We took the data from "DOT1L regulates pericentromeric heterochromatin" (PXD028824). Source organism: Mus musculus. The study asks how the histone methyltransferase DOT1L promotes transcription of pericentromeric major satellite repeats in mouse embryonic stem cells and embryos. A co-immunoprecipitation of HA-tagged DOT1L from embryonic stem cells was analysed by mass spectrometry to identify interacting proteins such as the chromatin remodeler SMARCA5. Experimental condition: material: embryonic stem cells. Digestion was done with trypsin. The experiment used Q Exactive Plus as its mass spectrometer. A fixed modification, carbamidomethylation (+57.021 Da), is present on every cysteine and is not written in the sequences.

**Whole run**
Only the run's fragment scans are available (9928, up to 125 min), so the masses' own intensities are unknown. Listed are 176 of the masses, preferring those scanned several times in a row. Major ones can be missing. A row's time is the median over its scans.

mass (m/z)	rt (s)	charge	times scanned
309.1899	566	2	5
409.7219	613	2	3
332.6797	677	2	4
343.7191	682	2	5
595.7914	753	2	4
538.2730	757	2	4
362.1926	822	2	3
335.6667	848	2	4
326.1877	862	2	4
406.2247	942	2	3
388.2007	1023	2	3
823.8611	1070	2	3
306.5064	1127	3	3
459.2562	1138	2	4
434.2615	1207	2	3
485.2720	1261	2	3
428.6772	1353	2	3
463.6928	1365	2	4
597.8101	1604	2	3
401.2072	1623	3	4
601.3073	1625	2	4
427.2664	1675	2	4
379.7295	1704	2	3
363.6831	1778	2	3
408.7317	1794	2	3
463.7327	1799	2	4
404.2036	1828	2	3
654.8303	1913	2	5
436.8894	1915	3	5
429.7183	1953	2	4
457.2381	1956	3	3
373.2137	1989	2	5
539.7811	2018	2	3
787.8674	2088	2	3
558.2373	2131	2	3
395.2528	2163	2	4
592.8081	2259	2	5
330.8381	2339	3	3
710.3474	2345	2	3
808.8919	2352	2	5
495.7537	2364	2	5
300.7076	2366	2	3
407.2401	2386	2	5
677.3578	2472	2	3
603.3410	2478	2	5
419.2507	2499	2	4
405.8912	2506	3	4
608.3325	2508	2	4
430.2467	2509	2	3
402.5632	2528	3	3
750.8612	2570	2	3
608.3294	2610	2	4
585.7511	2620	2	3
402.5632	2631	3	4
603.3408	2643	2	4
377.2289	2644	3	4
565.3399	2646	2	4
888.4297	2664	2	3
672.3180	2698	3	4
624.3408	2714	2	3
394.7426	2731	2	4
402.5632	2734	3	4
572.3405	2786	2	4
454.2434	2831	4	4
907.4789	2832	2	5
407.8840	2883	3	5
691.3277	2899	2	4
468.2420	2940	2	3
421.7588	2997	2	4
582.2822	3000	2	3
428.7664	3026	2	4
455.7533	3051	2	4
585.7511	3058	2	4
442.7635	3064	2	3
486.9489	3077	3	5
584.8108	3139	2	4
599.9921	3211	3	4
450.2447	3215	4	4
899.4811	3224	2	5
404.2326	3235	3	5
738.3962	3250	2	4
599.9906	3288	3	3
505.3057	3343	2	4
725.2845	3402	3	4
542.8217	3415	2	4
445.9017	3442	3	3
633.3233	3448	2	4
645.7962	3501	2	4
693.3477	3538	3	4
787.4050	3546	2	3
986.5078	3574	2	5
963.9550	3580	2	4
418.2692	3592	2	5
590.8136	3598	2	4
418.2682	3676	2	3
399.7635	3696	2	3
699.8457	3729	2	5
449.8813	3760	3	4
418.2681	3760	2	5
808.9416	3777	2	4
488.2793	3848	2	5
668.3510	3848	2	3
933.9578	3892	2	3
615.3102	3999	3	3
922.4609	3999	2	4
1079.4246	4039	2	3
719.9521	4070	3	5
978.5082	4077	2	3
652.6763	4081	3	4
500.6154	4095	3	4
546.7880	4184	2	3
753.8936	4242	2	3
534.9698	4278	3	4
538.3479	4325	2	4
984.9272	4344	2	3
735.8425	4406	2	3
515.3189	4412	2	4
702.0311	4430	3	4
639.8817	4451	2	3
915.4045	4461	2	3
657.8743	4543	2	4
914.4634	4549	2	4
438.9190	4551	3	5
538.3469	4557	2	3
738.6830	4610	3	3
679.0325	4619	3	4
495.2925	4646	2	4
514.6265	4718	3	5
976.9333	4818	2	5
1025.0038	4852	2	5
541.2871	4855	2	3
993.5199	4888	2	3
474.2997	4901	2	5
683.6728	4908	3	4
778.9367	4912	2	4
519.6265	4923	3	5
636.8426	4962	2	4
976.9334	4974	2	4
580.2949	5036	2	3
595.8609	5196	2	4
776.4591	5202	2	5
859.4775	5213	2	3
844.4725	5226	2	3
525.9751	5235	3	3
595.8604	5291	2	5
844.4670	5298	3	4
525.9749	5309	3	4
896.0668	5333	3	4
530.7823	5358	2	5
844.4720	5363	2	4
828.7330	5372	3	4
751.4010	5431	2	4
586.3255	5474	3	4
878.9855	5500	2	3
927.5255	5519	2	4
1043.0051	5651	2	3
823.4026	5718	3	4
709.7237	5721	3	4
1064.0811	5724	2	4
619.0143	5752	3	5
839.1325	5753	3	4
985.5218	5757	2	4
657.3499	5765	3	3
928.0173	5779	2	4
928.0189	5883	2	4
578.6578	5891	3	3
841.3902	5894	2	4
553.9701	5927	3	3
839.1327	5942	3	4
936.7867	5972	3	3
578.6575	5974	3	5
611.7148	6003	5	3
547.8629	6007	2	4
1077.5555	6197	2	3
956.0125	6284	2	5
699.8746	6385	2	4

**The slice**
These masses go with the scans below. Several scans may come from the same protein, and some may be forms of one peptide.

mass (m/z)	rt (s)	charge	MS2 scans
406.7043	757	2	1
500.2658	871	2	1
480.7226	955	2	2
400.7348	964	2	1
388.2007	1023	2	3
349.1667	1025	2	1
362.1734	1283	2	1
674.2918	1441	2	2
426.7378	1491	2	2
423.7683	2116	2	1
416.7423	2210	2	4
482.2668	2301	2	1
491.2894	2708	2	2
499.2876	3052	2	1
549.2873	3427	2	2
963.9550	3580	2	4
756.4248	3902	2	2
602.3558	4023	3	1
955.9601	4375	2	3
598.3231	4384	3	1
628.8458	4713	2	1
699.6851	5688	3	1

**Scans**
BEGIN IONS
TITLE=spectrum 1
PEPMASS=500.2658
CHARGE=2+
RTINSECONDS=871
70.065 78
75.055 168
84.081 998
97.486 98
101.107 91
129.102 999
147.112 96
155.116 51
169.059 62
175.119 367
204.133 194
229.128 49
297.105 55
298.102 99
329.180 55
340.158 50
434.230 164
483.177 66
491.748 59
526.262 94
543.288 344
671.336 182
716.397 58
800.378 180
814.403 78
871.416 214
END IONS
Candidate peptides:
* KAEGAPNQGK - 0.99
From: Ribosome-binding protein 1 (Rrbp1, Q99PL5)
Peak assignments: 129.102 -> y1-H2O+; 84.081 -> imm(K-NH3); 543.288 -> y5+; 871.416 -> y9+; 204.133 -> y2+; 671.336 -> y7+; 800.378 -> y8+; 147.112 -> y1+; 526.262 -> y5-NH3+; 101.107 -> a1+; 70.065 -> imm(P); 491.748 -> prec-NH3++; 329.180 -> b3+; 340.158 -> int PNQ

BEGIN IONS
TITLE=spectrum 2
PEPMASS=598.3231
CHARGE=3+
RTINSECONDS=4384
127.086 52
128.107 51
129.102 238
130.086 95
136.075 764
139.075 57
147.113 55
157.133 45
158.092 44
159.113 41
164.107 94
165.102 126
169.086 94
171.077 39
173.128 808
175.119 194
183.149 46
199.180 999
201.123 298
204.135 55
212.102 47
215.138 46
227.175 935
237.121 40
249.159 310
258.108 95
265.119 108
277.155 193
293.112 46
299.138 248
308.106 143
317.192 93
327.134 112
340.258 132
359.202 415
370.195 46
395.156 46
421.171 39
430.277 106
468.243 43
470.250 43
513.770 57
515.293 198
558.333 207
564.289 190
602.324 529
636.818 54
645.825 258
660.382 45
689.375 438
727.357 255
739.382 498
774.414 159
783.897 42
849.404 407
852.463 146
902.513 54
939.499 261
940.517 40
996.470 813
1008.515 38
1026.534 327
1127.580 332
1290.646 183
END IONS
Candidate peptides:
* LLIYYTSSLHSGVPSR - 0.99
From: MAb 31C6 light chain (LC, A0A0B6VQ20)
Peak assignments: 199.180 -> a2+; 227.175 -> b2+; 136.075 -> imm(Y); 602.324 -> y6+; 739.382 -> y7+; 359.202 -> y3+; 1127.580 -> y11+; 1026.534 -> y10+; 249.159 -> int IY-CO; 939.499 -> y9+; 645.825 -> y12++; 727.357 -> y13++; 299.138 -> int YY-CO; 515.293 -> y5+; 175.119 -> y1+; 277.155 -> int IY; 564.289 -> y11++; 1290.646 -> y12+; 852.463 -> y8+; 340.258 -> b3+; 327.134 -> int YY; 265.119 -> int YT; 513.770 -> y10++; 636.818 -> y12-H2O++; 370.195 -> y7++; 158.092 -> y1-NH3+; 470.250 -> y9++; 783.897 -> y14++; 237.121 -> int YT-CO; 1008.515 -> y10-H2O+
Probable co-eluting peptide: TVFCMQLAAR, charge 2, m/z 598.80; its peaks: 201.123 -> b2+; 317.192 -> y3+; 430.277 -> y4+; 558.333 -> y5+; 689.375 -> y6+; 849.404 -> y7+; 996.470 -> y8+

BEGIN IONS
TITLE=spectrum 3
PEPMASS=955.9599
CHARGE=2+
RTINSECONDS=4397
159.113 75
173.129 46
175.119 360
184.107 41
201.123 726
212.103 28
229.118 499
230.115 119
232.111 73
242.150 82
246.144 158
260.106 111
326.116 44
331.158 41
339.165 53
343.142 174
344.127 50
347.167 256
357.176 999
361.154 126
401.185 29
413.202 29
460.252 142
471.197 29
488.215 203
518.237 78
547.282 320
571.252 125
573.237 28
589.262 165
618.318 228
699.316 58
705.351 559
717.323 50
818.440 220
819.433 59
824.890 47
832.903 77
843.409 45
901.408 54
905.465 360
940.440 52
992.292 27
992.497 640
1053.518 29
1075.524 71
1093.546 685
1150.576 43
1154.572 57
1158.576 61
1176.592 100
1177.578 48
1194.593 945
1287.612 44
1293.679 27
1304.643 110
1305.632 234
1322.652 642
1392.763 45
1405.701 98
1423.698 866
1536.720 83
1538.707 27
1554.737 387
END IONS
Candidate peptides:
* DIQMTQTTSSLSASLGDR - 0.99
From: MAb 31C6 light chain (LC, A0A0B6VQ20)
Peak assignments: 357.176 -> b3+; 1194.593 -> y12+; 1423.698 -> y14+; 201.123 -> a2+; 1093.546 -> y11+; 1322.652 -> y13+; 992.497 -> y10+; 705.351 -> y7+; 229.118 -> b2+; 1554.737 -> y15+; 175.119 -> y1+; 905.465 -> y9+; 547.282 -> y5+; 347.167 -> y3+; 1305.632 -> y13-NH3+; 618.318 -> y6+; 818.440 -> y8+; 488.215 -> b4+; 343.142 -> int QMT-H2O; 589.262 -> b5+; 460.252 -> y4+; 361.154 -> int QMT; 571.252 -> b5-H2O+; 230.115 -> int TQ; 260.106 -> int QM; 1304.643 -> y13-H2O+; 1176.592 -> y12-H2O+; 1536.720 -> y15-H2O+; 242.150 -> int IQ; 832.903 -> y16-H2O++; 232.111 -> int QM-CO; 699.316 -> b6-H2O+; 901.408 -> b8-H2O+; 339.165 -> b3-H2O+; 717.323 -> b6+; 331.158 -> int TQT; 212.103 -> int TQ-H2O

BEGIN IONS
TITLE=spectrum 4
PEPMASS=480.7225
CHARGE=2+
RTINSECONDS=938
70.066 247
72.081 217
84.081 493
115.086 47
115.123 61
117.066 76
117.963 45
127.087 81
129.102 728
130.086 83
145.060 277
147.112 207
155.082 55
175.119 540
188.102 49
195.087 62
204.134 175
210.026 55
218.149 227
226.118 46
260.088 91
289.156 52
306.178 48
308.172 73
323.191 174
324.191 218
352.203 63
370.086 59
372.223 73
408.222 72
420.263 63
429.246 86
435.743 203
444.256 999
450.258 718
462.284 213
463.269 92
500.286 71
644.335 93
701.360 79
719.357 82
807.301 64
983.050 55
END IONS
Candidate peptides:
* SGDGGSAGPAGK - 0.99
From: Protein CDV3 (Cdv3, Q4VAA2)
Peak assignments: 129.102 -> y1-H2O+; 84.081 -> imm(K-NH3); 145.060 -> b2+; 70.066 -> imm(P); 147.112 -> y1+; 204.134 -> y2+; 644.335 -> y8+; 260.088 -> b3+; 429.246 -> y5+; 130.086 -> y1-NH3+; 701.360 -> y9+; 117.066 -> a2+; 372.223 -> y4+; 500.286 -> y6+; 226.118 -> int AGP

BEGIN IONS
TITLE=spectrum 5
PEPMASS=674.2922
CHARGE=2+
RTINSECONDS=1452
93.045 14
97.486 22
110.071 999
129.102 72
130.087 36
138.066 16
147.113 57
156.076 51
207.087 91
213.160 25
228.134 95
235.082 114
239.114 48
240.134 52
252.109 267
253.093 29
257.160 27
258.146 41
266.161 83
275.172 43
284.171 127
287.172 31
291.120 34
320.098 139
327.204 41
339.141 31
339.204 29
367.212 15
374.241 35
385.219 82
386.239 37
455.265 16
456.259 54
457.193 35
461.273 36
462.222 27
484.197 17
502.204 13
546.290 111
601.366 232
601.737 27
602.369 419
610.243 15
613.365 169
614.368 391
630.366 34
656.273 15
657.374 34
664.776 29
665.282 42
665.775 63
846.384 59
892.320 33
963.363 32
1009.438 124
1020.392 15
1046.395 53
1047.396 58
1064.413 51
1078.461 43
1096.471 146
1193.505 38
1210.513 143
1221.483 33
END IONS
Candidate peptides:
* HNSYTCEATHK - 0.99
From: MAb 31C6 light chain (LC, A0A0B6VQ20)
Peak assignments: 110.071 -> imm(H); 252.109 -> b2+; 1096.471 -> y9+; 1210.513 -> y10+; 284.171 -> y2+; 1009.438 -> y8+; 235.082 -> b2-NH3+; 266.161 -> y2-H2O+; 385.219 -> y3+; 129.102 -> y1-H2O+; 665.775 -> prec-NH3++; 846.384 -> y7+; 1047.396 -> b9-H2O+ isotope; 147.113 -> y1+; 456.259 -> y4+; 1046.395 -> b9-H2O+; 1064.413 -> b9+; 239.114 -> int TH; 1078.461 -> y9-H2O+; 665.282 -> prec-H2O++; 130.087 -> y1-NH3+; 892.320 -> b7+; 963.363 -> b8+; 339.141 -> b3+; 484.197 -> b4-H2O+; 367.212 -> y3-H2O+; 502.204 -> b4+

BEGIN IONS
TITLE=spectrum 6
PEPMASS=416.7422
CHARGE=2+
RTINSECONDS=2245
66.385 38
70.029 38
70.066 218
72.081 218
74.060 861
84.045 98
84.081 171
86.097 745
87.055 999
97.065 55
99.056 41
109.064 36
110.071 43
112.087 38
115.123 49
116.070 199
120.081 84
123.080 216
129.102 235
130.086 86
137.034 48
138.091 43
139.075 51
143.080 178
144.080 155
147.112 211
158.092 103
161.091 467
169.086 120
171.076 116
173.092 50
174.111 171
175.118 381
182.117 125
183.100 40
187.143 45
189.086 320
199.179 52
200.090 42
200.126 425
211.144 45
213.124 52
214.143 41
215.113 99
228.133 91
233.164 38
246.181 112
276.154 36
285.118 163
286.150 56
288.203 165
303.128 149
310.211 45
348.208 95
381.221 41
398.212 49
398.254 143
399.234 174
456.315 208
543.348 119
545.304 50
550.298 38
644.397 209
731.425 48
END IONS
Candidate peptides:
* TSTSPIVK - 0.99
From: MAb 31C6 light chain (LC, A0A0B6VQ20)
Peak assignments: 74.060 -> a1+; 86.097 -> imm(L/I); 161.091 -> a2+; 189.086 -> b2+; 129.102 -> y1-H2O+; 72.081 -> imm(V); 70.066 -> imm(P); 147.112 -> y1+; 644.397 -> y6+; 456.315 -> y4+; 84.081 -> imm(K-NH3); 543.348 -> y5+; 171.076 -> b2-H2O+; 246.181 -> y2+; 130.086 -> y1-NH3+; 731.425 -> y7+; 310.211 -> int PIV

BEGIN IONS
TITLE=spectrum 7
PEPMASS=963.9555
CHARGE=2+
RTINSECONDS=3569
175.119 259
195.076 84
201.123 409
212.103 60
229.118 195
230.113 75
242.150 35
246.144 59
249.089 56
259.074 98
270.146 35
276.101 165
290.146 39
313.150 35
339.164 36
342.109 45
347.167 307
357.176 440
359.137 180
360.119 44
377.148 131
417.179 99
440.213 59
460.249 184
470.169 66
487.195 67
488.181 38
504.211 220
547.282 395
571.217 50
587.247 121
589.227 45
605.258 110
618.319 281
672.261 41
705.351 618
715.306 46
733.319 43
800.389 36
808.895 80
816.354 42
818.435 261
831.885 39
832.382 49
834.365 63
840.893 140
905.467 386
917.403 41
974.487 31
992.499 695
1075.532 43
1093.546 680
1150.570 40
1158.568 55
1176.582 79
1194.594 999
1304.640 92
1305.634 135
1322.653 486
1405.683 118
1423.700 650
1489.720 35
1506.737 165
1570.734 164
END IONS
Compared with scan 3, the neutral mass is about 15.99 Da heavier. Shared peaks include that scan's y7+, y8+, y9+, y10+, y11+, y12+, y13+ and y14+. Moved by the same mass: that scan's b4+ to 504.211, b5+ to 605.258, b6+ to 733.319, y15+ to 1570.734.
Candidate peptides:
* DIQM[+15.9949]TQTTSSLSASLGDR - 0.99
From: MAb 31C6 light chain (LC, A0A0B6VQ20)
Peak assignments: 1194.594 -> y12+; 992.499 -> y10+; 1093.546 -> y11+; 1423.700 -> y14+; 705.351 -> y7+; 1322.653 -> y13+; 357.176 -> b3+; 201.123 -> a2+; 547.282 -> y5+; 905.467 -> y9+; 347.167 -> y3+; 618.319 -> y6+; 818.435 -> y8+; 175.119 -> y1+; 504.211 -> b4+; 229.118 -> b2+; 460.249 -> y4+; 359.137 -> int QM[+15.9949]T-H2O; 276.101 -> int QM[+15.9949]; 1506.737 -> y15-CH4SO+; 1570.734 -> y15+; 840.893 -> y16-H2O++; 1305.634 -> y13-NH3+; 377.148 -> int QM[+15.9949]T; 587.247 -> b5-H2O+; 1405.683 -> y14-H2O+; 605.258 -> b5+; 1304.640 -> y13-H2O+; 1176.582 -> y12-H2O+; 230.113 -> int TQ; 834.365 -> b7+; 212.103 -> int TQ-H2O; 440.213 -> b4-CH4SO+; 249.089 -> int M[+15.9949]T; 1158.568 -> b11-CH4SO+; 715.306 -> b6-H2O+; 1075.532 -> y11-H2O+; 733.319 -> b6+; 816.354 -> b7-H2O+; 917.403 -> b8-H2O+; 290.146 -> y2+; 339.164 -> b3-H2O+; 242.150 -> int IQ; 974.487 -> y10-H2O+

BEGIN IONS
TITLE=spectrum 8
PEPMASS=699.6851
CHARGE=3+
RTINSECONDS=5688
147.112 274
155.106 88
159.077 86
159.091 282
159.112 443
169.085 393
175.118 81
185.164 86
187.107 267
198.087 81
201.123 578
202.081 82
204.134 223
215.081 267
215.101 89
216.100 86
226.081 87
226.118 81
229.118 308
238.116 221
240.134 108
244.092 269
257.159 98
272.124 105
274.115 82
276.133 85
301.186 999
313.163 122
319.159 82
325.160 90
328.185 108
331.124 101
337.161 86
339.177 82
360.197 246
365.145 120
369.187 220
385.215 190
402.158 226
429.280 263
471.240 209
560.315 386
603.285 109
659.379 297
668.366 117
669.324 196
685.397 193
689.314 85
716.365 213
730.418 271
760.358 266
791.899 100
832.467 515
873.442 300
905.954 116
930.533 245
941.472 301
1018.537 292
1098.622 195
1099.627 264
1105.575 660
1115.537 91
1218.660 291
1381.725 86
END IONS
Candidate peptides:
* ASQDINSYLSWFQQKPGK - 0.99
From: a variant or close relative of MAb 31C6 light chain (LC, A0A0B6VQ20)
Peak assignments: 301.186 -> y3+; 1105.575 -> y9+; 832.467 -> y7+; 1018.537 -> y8+; 1218.660 -> y10+; 159.091 -> imm(W); 147.112 -> y1+; 187.107 -> y2-NH3+; 429.280 -> y4+; 402.158 -> b4+; 204.134 -> y2+; 685.397 -> y6+; 385.215 -> int QQK; 365.145 -> int NSY; 668.366 -> y6-NH3+; 905.954 -> y15++; 331.124 -> int SQD; 791.899 -> y13++; 1381.725 -> y11+; 159.077 -> b2+

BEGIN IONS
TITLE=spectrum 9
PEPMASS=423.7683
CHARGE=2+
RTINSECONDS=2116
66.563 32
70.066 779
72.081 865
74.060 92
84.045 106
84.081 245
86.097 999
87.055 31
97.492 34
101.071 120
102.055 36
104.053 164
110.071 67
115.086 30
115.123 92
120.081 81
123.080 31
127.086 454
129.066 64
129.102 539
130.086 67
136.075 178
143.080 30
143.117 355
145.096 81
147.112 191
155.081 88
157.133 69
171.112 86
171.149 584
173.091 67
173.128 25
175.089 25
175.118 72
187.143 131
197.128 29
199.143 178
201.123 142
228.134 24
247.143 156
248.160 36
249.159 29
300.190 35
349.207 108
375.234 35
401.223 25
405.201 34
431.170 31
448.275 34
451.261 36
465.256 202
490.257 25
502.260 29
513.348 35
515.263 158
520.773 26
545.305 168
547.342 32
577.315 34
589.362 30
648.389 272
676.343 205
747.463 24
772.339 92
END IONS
Candidate peptides:
* VVTVVTTK - 0.99
From: Probable ATP-dependent RNA helicase DDX46 (Ddx46, Q569Z5)
Peak assignments: 72.081 -> imm(V); 171.149 -> a2+; 129.102 -> y1-H2O+; 648.389 -> y6+; 84.081 -> imm(K-NH3); 147.112 -> y1+; 199.143 -> b2+; 349.207 -> y3+; 74.060 -> imm(T); 130.086 -> y1-NH3+; 248.160 -> y2+; 300.190 -> b3+; 448.275 -> y4+; 547.342 -> y5+; 747.463 -> y7+

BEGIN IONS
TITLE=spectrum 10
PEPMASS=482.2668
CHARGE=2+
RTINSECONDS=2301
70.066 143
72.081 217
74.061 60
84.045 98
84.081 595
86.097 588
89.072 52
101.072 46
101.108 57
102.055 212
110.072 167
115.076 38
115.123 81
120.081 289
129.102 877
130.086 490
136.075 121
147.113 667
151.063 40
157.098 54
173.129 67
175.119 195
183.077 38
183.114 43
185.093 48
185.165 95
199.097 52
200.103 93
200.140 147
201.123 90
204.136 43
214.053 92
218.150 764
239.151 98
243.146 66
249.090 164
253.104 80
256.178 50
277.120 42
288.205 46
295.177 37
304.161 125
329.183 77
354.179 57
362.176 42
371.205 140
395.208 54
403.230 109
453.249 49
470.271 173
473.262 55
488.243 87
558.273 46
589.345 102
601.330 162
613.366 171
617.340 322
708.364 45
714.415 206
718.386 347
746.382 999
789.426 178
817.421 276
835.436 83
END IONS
Candidate peptides:
* VRDVFEAK - 0.99
From: Inosine-5'-monophosphate dehydrogenase 2 (Impdh2, P24547)
Peak assignments: 746.382 -> b6+; 129.102 -> y1-H2O+; 218.150 -> y2+; 147.113 -> y1+; 84.081 -> imm(K-NH3); 130.086 -> y1-NH3+; 718.386 -> a6+; 617.340 -> b5+; 120.081 -> imm(F); 817.421 -> b7+; 72.081 -> imm(V); 102.055 -> imm(E); 789.426 -> a7+; 470.271 -> b4+; 200.140 -> y2-H2O+; 371.205 -> b3+; 589.345 -> a5+; 84.045 -> imm(E-H2O); 239.151 -> b2-NH3+; 201.123 -> y2-NH3+; 329.183 -> y3-H2O+; 354.179 -> b3-NH3+; 101.108 -> imm(K); 473.262 -> prec-H2O++; 256.178 -> b2+; 453.249 -> b4-NH3+; 277.120 -> int FE

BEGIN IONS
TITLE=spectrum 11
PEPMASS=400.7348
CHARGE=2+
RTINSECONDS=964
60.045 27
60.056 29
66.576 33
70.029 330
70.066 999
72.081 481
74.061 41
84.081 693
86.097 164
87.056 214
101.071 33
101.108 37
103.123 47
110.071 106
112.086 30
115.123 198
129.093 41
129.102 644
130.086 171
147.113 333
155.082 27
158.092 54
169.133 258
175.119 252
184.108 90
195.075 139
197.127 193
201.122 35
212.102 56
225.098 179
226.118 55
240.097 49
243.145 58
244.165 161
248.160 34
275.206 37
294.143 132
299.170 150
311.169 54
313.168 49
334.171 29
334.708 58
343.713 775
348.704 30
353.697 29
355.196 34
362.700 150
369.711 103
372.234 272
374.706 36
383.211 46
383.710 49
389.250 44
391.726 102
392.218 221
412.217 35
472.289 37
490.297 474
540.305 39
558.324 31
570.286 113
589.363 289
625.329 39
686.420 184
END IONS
Candidate peptides:
* NPVTNKK - 0.99
From: U2 small nuclear ribonucleoprotein A' (Snrpa1, P57784)
Peak assignments: 70.066 -> imm(P); 343.713 -> y6++; 84.081 -> imm(K-NH3); 129.102 -> y1-H2O+; 72.081 -> imm(V); 490.297 -> y4+; 147.113 -> y1+; 589.363 -> y5+; 169.133 -> int PV-CO; 392.218 -> prec-NH3++; 87.056 -> a1+; 197.127 -> int PV; 686.420 -> y6+; 130.086 -> y1-NH3+; 195.075 -> b2-NH3+; 294.143 -> b3-NH3+; 391.726 -> prec-H2O++; 184.108 -> a2+; 334.708 -> y6-H2O++; 243.145 -> int NK; 212.102 -> b2+; 311.169 -> b3+; 389.250 -> y3+; 74.061 -> imm(T); 275.206 -> y2+; 472.289 -> y4-H2O+; 101.108 -> imm(K); 201.122 -> int VT; 412.217 -> b4+

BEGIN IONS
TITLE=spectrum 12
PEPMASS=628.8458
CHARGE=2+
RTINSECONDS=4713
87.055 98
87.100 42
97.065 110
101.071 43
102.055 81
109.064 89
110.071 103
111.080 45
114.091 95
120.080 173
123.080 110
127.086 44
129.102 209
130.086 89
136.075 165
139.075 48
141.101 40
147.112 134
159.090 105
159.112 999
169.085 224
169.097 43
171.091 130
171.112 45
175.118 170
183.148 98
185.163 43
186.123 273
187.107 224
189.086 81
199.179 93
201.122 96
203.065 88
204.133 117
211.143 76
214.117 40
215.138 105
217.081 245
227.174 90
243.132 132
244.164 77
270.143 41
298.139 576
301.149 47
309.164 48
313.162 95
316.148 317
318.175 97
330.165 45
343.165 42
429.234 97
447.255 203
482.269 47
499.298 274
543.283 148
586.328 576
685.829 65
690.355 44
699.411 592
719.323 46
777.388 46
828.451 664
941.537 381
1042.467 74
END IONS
Candidate peptides:
* DSLLELSPVQR - 0.99
From: Fibroblast growth factor 4 (Fgf4, P11403)
Peak assignments: 828.451 -> y7+; 699.411 -> y6+; 298.139 -> b3-H2O+; 586.328 -> y5+; 941.537 -> y8+; 316.148 -> b3+; 499.298 -> y4+; 175.118 -> y1+; 429.234 -> b4+; 203.065 -> b2+; 102.055 -> imm(E); 482.269 -> y4-NH3+; 330.165 -> int ELS; 101.071 -> imm(Q)

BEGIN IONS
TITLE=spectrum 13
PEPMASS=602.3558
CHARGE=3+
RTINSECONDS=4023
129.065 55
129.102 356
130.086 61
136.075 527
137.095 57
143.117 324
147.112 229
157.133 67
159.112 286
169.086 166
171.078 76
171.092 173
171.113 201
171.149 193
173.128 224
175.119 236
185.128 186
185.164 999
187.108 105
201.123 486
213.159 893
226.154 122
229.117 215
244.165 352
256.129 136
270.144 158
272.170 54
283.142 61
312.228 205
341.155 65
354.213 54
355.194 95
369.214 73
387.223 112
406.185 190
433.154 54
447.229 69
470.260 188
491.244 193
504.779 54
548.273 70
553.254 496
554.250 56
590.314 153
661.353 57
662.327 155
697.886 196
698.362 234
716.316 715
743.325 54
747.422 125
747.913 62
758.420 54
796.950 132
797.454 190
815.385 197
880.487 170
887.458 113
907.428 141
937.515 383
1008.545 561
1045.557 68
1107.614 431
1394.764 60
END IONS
Candidate peptides:
* VLVVSSIVAGGPQKPEPK - 0.99
From: Fragile X messenger ribonucleoprotein 1 (Fmr1, P35922)
Peak assignments: 185.164 -> a2+; 213.159 -> b2+; 1008.545 -> y10+; 1107.614 -> y11+; 937.515 -> y9+; 129.102 -> y1-H2O+; 244.165 -> y2+; 147.112 -> y1+; 312.228 -> b3+; 697.886 -> y14++; 797.454 -> y16++ isotope; 470.260 -> y4+; 880.487 -> y8+; 796.950 -> y16++; 747.422 -> y15++; 226.154 -> y2-H2O+; 387.223 -> int VSSI; 187.108 -> y3++; 355.194 -> y3-H2O+; 283.142 -> int GPQ; 130.086 -> y1-NH3+; 1394.764 -> y14+; 504.779 -> y10++; 354.213 -> int PQK

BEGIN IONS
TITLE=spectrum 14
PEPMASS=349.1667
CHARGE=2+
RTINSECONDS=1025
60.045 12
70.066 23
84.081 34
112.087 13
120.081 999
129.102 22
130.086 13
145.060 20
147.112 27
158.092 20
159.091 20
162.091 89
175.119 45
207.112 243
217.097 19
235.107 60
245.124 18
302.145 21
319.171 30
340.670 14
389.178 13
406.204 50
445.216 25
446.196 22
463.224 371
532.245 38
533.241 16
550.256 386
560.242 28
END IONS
Candidate peptides:
* FSGSGSR - 0.99
From: a variant or close relative of MAb 31C6 light chain (LC, A0A0B6VQ20)
Peak assignments: 120.081 -> imm(F); 550.256 -> y6+; 463.224 -> y5+; 207.112 -> a2+; 235.107 -> b2+; 406.204 -> y4+; 175.119 -> y1+; 532.245 -> y6-H2O+; 319.171 -> y3+; 445.216 -> y5-H2O+; 446.196 -> y5-NH3+; 302.145 -> y3-NH3+; 158.092 -> y1-NH3+; 145.060 -> int SG; 217.097 -> b2-H2O+; 245.124 -> y2-NH3+; 389.178 -> y4-NH3+; 112.087 -> imm(R-NH3); 60.045 -> imm(S)

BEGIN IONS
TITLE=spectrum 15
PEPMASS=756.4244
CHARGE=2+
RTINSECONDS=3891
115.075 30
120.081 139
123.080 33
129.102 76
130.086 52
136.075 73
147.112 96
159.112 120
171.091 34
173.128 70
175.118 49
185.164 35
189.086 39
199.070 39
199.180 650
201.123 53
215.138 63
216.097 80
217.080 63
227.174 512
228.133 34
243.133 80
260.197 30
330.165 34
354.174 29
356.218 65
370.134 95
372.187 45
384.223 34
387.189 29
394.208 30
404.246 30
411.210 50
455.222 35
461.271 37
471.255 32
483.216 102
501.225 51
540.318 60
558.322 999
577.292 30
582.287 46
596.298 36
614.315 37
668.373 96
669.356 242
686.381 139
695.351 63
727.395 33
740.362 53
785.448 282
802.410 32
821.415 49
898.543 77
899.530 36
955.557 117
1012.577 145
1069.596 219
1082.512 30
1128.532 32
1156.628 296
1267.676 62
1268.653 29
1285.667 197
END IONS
Candidate peptides:
* LLESGGGLVQPGGSLK - 0.99
From: Ig heavy chain V region 441 (P01806)
Peak assignments: 558.322 -> y6+; 199.180 -> a2+; 227.174 -> b2+; 1156.628 -> y13+; 785.448 -> y8+; 669.356 -> y7-NH3+; 1069.596 -> y12+; 1285.667 -> y14+; 1012.577 -> y11+; 686.381 -> y7+; 955.557 -> y10+; 668.373 -> y7-H2O+; 147.112 -> y1+; 243.133 -> int LE; 129.102 -> y1-H2O+; 173.128 -> int SL-CO; 356.218 -> b3+; 215.138 -> int LE-CO; 217.080 -> int ES; 540.318 -> y6-H2O+; 201.123 -> int SL; 130.086 -> y1-NH3+; 189.086 -> int ES-CO; 199.070 -> int ES-H2O; 614.315 -> b7+; 461.271 -> y5+; 596.298 -> b7-H2O+; 330.165 -> int LES; 228.133 -> int VQ; 384.223 -> y8-H2O++; 727.395 -> b8+; 260.197 -> y2+; 404.246 -> y4+; 387.189 -> int LESG; 1268.653 -> y14-NH3+

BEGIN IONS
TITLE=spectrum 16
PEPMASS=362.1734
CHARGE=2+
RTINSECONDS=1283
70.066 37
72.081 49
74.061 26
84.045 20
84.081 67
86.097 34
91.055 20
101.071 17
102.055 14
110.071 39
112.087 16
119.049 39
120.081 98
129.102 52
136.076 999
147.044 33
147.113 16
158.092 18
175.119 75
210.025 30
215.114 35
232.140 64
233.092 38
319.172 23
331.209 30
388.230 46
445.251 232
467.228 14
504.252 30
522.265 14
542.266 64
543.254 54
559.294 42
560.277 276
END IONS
Candidate peptides: no reliable match

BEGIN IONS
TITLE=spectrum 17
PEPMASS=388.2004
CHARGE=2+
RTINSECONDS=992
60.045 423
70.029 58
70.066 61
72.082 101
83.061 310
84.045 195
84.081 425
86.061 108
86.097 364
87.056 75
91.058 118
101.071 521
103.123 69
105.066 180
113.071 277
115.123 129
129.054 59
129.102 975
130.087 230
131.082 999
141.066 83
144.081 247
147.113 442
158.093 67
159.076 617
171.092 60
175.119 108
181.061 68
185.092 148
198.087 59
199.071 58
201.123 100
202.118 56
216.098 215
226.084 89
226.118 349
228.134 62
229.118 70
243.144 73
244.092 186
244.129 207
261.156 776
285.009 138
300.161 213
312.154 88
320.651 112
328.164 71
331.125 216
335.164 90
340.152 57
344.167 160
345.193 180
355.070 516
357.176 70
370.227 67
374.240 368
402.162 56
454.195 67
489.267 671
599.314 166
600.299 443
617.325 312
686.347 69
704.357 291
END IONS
Candidate peptides:
* ASQDINK - 0.99
From: a variant or close relative of MAb 31C6 light chain (LC, A0A0B6VQ20)
Peak assignments: 131.082 -> a2+; 129.102 -> y1-H2O+; 261.156 -> y2+; 489.267 -> y4+; 159.076 -> b2+; 101.071 -> imm(Q); 600.299 -> y5-NH3+; 147.113 -> y1+; 84.081 -> imm(K-NH3); 60.045 -> imm(S); 374.240 -> y3+; 86.097 -> imm(L/I); 617.325 -> y5+; 704.357 -> y6+; 130.087 -> y1-NH3+; 331.125 -> int SQD; 216.098 -> int SQ; 300.161 -> y5-H2O++; 244.129 -> y2-NH3+; 84.045 -> imm(Q-NH3); 244.092 -> int QD; 599.314 -> y5-H2O+; 344.167 -> y6-NH3++; 201.123 -> int DI-CO; 141.066 -> b2-H2O+; 87.056 -> imm(N); 243.144 -> y2-H2O+; 229.118 -> int DI; 357.176 -> int QDI; 686.347 -> y6-H2O+; 228.134 -> int IN; 198.087 -> int SQ-H2O; 402.162 -> b4+

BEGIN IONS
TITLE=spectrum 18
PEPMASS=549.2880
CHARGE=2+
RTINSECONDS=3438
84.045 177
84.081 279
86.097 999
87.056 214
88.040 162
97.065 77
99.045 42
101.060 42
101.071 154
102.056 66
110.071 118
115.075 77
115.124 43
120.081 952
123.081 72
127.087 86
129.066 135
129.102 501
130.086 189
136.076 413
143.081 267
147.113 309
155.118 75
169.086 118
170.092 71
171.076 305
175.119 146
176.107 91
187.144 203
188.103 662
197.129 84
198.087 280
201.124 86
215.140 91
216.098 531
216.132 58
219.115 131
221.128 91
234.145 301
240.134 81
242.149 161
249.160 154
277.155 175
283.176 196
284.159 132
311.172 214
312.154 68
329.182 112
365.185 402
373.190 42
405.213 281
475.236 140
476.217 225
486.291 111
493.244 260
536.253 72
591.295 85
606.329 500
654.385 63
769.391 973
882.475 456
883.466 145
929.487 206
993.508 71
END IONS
Candidate peptides:
* NTLYLQMSK - 0.99
From: Ig heavy chain V region 441 (P01806)
Peak assignments: 86.097 -> imm(L/I); 769.391 -> y6+; 188.103 -> a2+; 216.098 -> b2+; 129.102 -> y1-H2O+; 606.329 -> y5+; 882.475 -> y7+; 136.076 -> imm(Y); 365.185 -> y3+; 147.113 -> y1+; 234.145 -> y2+; 405.213 -> int YLQ; 198.087 -> b2-H2O+; 84.081 -> imm(K-NH3); 493.244 -> y4+; 476.217 -> y4-NH3+; 87.056 -> a1+; 311.172 -> b3-H2O+; 187.144 -> int TL-CO; 130.086 -> y1-NH3+; 84.045 -> imm(Q-NH3); 277.155 -> int LY; 242.149 -> int LQ; 249.160 -> int LY-CO; 101.071 -> imm(Q); 475.236 -> y4-H2O+; 329.182 -> b3+; 215.140 -> int TL; 197.129 -> int TL-H2O; 536.253 -> int YLQM; 312.154 -> b3-NH3+; 216.132 -> y2-H2O+; 373.190 -> int LQM

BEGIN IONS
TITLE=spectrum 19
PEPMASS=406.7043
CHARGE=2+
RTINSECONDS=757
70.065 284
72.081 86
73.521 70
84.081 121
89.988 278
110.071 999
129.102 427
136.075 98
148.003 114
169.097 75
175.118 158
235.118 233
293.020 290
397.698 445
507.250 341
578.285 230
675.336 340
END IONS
Candidate peptides:
* HPASASSR - 0.99
From: Nucleolar complex protein 4 homolog (Noc4l, Q8BHY2)
Peak assignments: 110.071 -> imm(H); 397.698 -> prec-H2O++; 507.250 -> y5+; 675.336 -> y7+; 70.065 -> imm(P); 235.118 -> b2+; 578.285 -> y6+; 175.118 -> y1+; 169.097 -> int PA

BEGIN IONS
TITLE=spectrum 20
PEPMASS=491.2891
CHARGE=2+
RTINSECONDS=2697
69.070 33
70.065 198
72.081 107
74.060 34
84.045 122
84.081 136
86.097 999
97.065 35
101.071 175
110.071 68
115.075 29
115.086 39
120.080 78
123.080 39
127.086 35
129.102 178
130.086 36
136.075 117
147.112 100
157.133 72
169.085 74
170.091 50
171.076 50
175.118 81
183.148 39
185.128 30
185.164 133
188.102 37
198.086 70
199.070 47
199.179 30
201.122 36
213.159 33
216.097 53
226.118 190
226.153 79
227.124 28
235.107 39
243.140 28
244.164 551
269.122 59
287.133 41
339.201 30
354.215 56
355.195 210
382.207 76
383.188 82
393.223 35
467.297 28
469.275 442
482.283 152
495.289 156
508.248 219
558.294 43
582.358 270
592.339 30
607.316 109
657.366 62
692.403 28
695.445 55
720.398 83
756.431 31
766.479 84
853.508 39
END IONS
Candidate peptides:
* QSAILPQPK - 0.99
From: Protein SET (Set, Q9EQU5)
Peak assignments: 86.097 -> imm(L/I); 244.164 -> y2+; 469.275 -> y4+; 582.358 -> y5+; 355.195 -> y3-NH3+; 70.065 -> imm(P); 226.118 -> int PQ; 129.102 -> y1-H2O+; 101.071 -> a1+; 495.289 -> b5-H2O+; 482.283 -> prec-H2O++; 84.081 -> imm(K-NH3); 84.045 -> imm(Q-NH3); 147.112 -> y1+; 766.479 -> y7+; 720.398 -> b7-H2O+; 383.188 -> b4-NH3+; 226.153 -> y2-H2O+; 382.207 -> b4-H2O+; 157.133 -> int AI-CO; 198.086 -> b2-H2O+; 269.122 -> b3-H2O+; 354.215 -> y3-H2O+; 695.445 -> y6+; 216.097 -> b2+; 199.070 -> b2-NH3+; 287.133 -> b3+; 853.508 -> y8+; 188.102 -> a2+; 130.086 -> y1-NH3+; 185.128 -> int AI; 339.201 -> int LPQ; 592.339 -> b6-H2O+

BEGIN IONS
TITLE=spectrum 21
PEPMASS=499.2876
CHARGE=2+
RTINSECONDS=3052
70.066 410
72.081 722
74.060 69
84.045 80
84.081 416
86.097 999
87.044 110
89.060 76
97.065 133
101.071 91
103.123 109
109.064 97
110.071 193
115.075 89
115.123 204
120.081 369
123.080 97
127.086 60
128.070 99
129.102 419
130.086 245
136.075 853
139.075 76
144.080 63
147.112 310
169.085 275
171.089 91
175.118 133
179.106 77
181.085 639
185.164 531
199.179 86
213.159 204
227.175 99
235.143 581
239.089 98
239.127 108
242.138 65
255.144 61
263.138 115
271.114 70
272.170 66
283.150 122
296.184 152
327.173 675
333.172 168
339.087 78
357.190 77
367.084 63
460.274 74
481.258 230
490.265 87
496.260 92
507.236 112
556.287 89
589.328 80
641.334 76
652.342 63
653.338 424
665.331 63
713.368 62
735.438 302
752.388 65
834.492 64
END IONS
Candidate peptides:
* YVFKDVVK - 0.99
From: Complement C1s-1 subcomponent (C1s2, Q8CFG8) (or a close relative)
Peak assignments: 136.075 -> imm(Y); 72.081 -> imm(V); 327.173 -> b5++; 235.143 -> a2+; 653.338 -> b5+; 129.102 -> y1-H2O+; 84.081 -> imm(K-NH3); 120.081 -> imm(F); 147.112 -> y1+; 735.438 -> y6+; 130.086 -> y1-NH3+; 263.138 -> b2+; 490.265 -> int VFKD; 460.274 -> y4+; 752.388 -> b6+; 834.492 -> y7+

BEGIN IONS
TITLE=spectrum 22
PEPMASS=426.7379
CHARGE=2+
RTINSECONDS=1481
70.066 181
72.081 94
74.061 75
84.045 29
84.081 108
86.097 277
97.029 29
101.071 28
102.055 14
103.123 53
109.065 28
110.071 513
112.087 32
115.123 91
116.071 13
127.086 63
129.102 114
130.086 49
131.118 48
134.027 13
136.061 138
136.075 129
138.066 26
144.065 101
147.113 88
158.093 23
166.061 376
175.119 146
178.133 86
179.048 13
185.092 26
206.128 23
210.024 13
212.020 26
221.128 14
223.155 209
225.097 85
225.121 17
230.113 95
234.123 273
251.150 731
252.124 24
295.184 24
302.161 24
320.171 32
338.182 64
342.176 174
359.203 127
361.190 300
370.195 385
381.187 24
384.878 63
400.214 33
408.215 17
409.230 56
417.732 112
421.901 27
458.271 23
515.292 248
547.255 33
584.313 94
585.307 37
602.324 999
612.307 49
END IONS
Relative to scan 2, this peptide measures about 940.49 Da lighter. Recurring here: scan 2's y1+, y3+, y5+, y6+ and y7++.
Candidate peptides:
* LHSGVPSR - 0.99
From: MAb 31C6 light chain (LC, A0A0B6VQ20)
Peak assignments: 602.324 -> y6+; 251.150 -> b2+; 110.071 -> imm(H); 370.195 -> y7++; 361.190 -> y7-H2O++; 86.097 -> imm(L/I); 515.292 -> y5+; 223.155 -> a2+; 70.066 -> imm(P); 342.176 -> y3-NH3+; 175.119 -> y1+; 359.203 -> y3+; 417.732 -> prec-H2O++; 584.313 -> y6-H2O+; 72.081 -> imm(V); 225.097 -> int HS; 338.182 -> b3+; 320.171 -> b3-H2O+; 112.087 -> imm(R-NH3); 185.092 -> int PS; 381.187 -> int HSGV; 158.093 -> y1-NH3+; 458.271 -> y4+; 221.128 -> y4-NH3++

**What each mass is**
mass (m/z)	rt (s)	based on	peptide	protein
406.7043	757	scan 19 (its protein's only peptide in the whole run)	HPASASSR	Noc4l (rests on one peptide)
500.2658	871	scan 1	KAEGAPNQGK	Rrbp1
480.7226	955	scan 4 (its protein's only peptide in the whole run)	SGDGGSAGPAGK	Cdv3 (rests on one peptide)
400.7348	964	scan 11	NPVTNKK	Snrpa1
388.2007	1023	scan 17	ASQDINK	a variant or close relative of MAb 31C6 light chain (A0A0B6VQ20)
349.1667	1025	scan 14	FSGSGSR	a variant or close relative of MAb 31C6 light chain (A0A0B6VQ20)
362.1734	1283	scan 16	not assigned	-
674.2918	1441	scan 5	HNSYTCEATHK	MAb 31C6 light chain (A0A0B6VQ20)
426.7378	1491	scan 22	LHSGVPSR	MAb 31C6 light chain (A0A0B6VQ20)
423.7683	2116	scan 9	VVTVVTTK	Ddx46
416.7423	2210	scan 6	TSTSPIVK	MAb 31C6 light chain (A0A0B6VQ20)
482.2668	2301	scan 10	VRDVFEAK	Impdh2
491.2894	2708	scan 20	QSAILPQPK	Set
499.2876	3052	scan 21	YVFKDVVK	C1s2 (or a close relative)
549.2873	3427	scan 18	NTLYLQMSK	Ig heavy chain V region 441 (P01806)
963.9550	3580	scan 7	DIQM[+15.9949]TQTTSSLSASLGDR	MAb 31C6 light chain (A0A0B6VQ20)
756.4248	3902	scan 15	LLESGGGLVQPGGSLK	Ig heavy chain V region 441 (P01806)
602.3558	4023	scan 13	VLVVSSIVAGGPQKPEPK	Fmr1
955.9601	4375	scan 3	DIQMTQTTSSLSASLGDR	MAb 31C6 light chain (A0A0B6VQ20)
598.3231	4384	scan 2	LLIYYTSSLHSGVPSR	MAb 31C6 light chain (A0A0B6VQ20)
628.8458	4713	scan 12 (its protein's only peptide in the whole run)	DSLLELSPVQR	Fgf4 (rests on one peptide)
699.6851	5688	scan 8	ASQDINSYLSWFQQKPGK	a variant or close relative of MAb 31C6 light chain (A0A0B6VQ20)

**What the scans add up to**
- Scans 2, 3, 5, 6, 7, 8, 14, 17 and 22: 8 peptides of MAb 31C6 light chain (LC, A0A0B6VQ20) or of its close relatives.
- Scans 15 and 18: 2 peptides of Ig heavy chain V region 441 (P01806). These scans cover residues 22-37 and 95-103 of its 116 residues.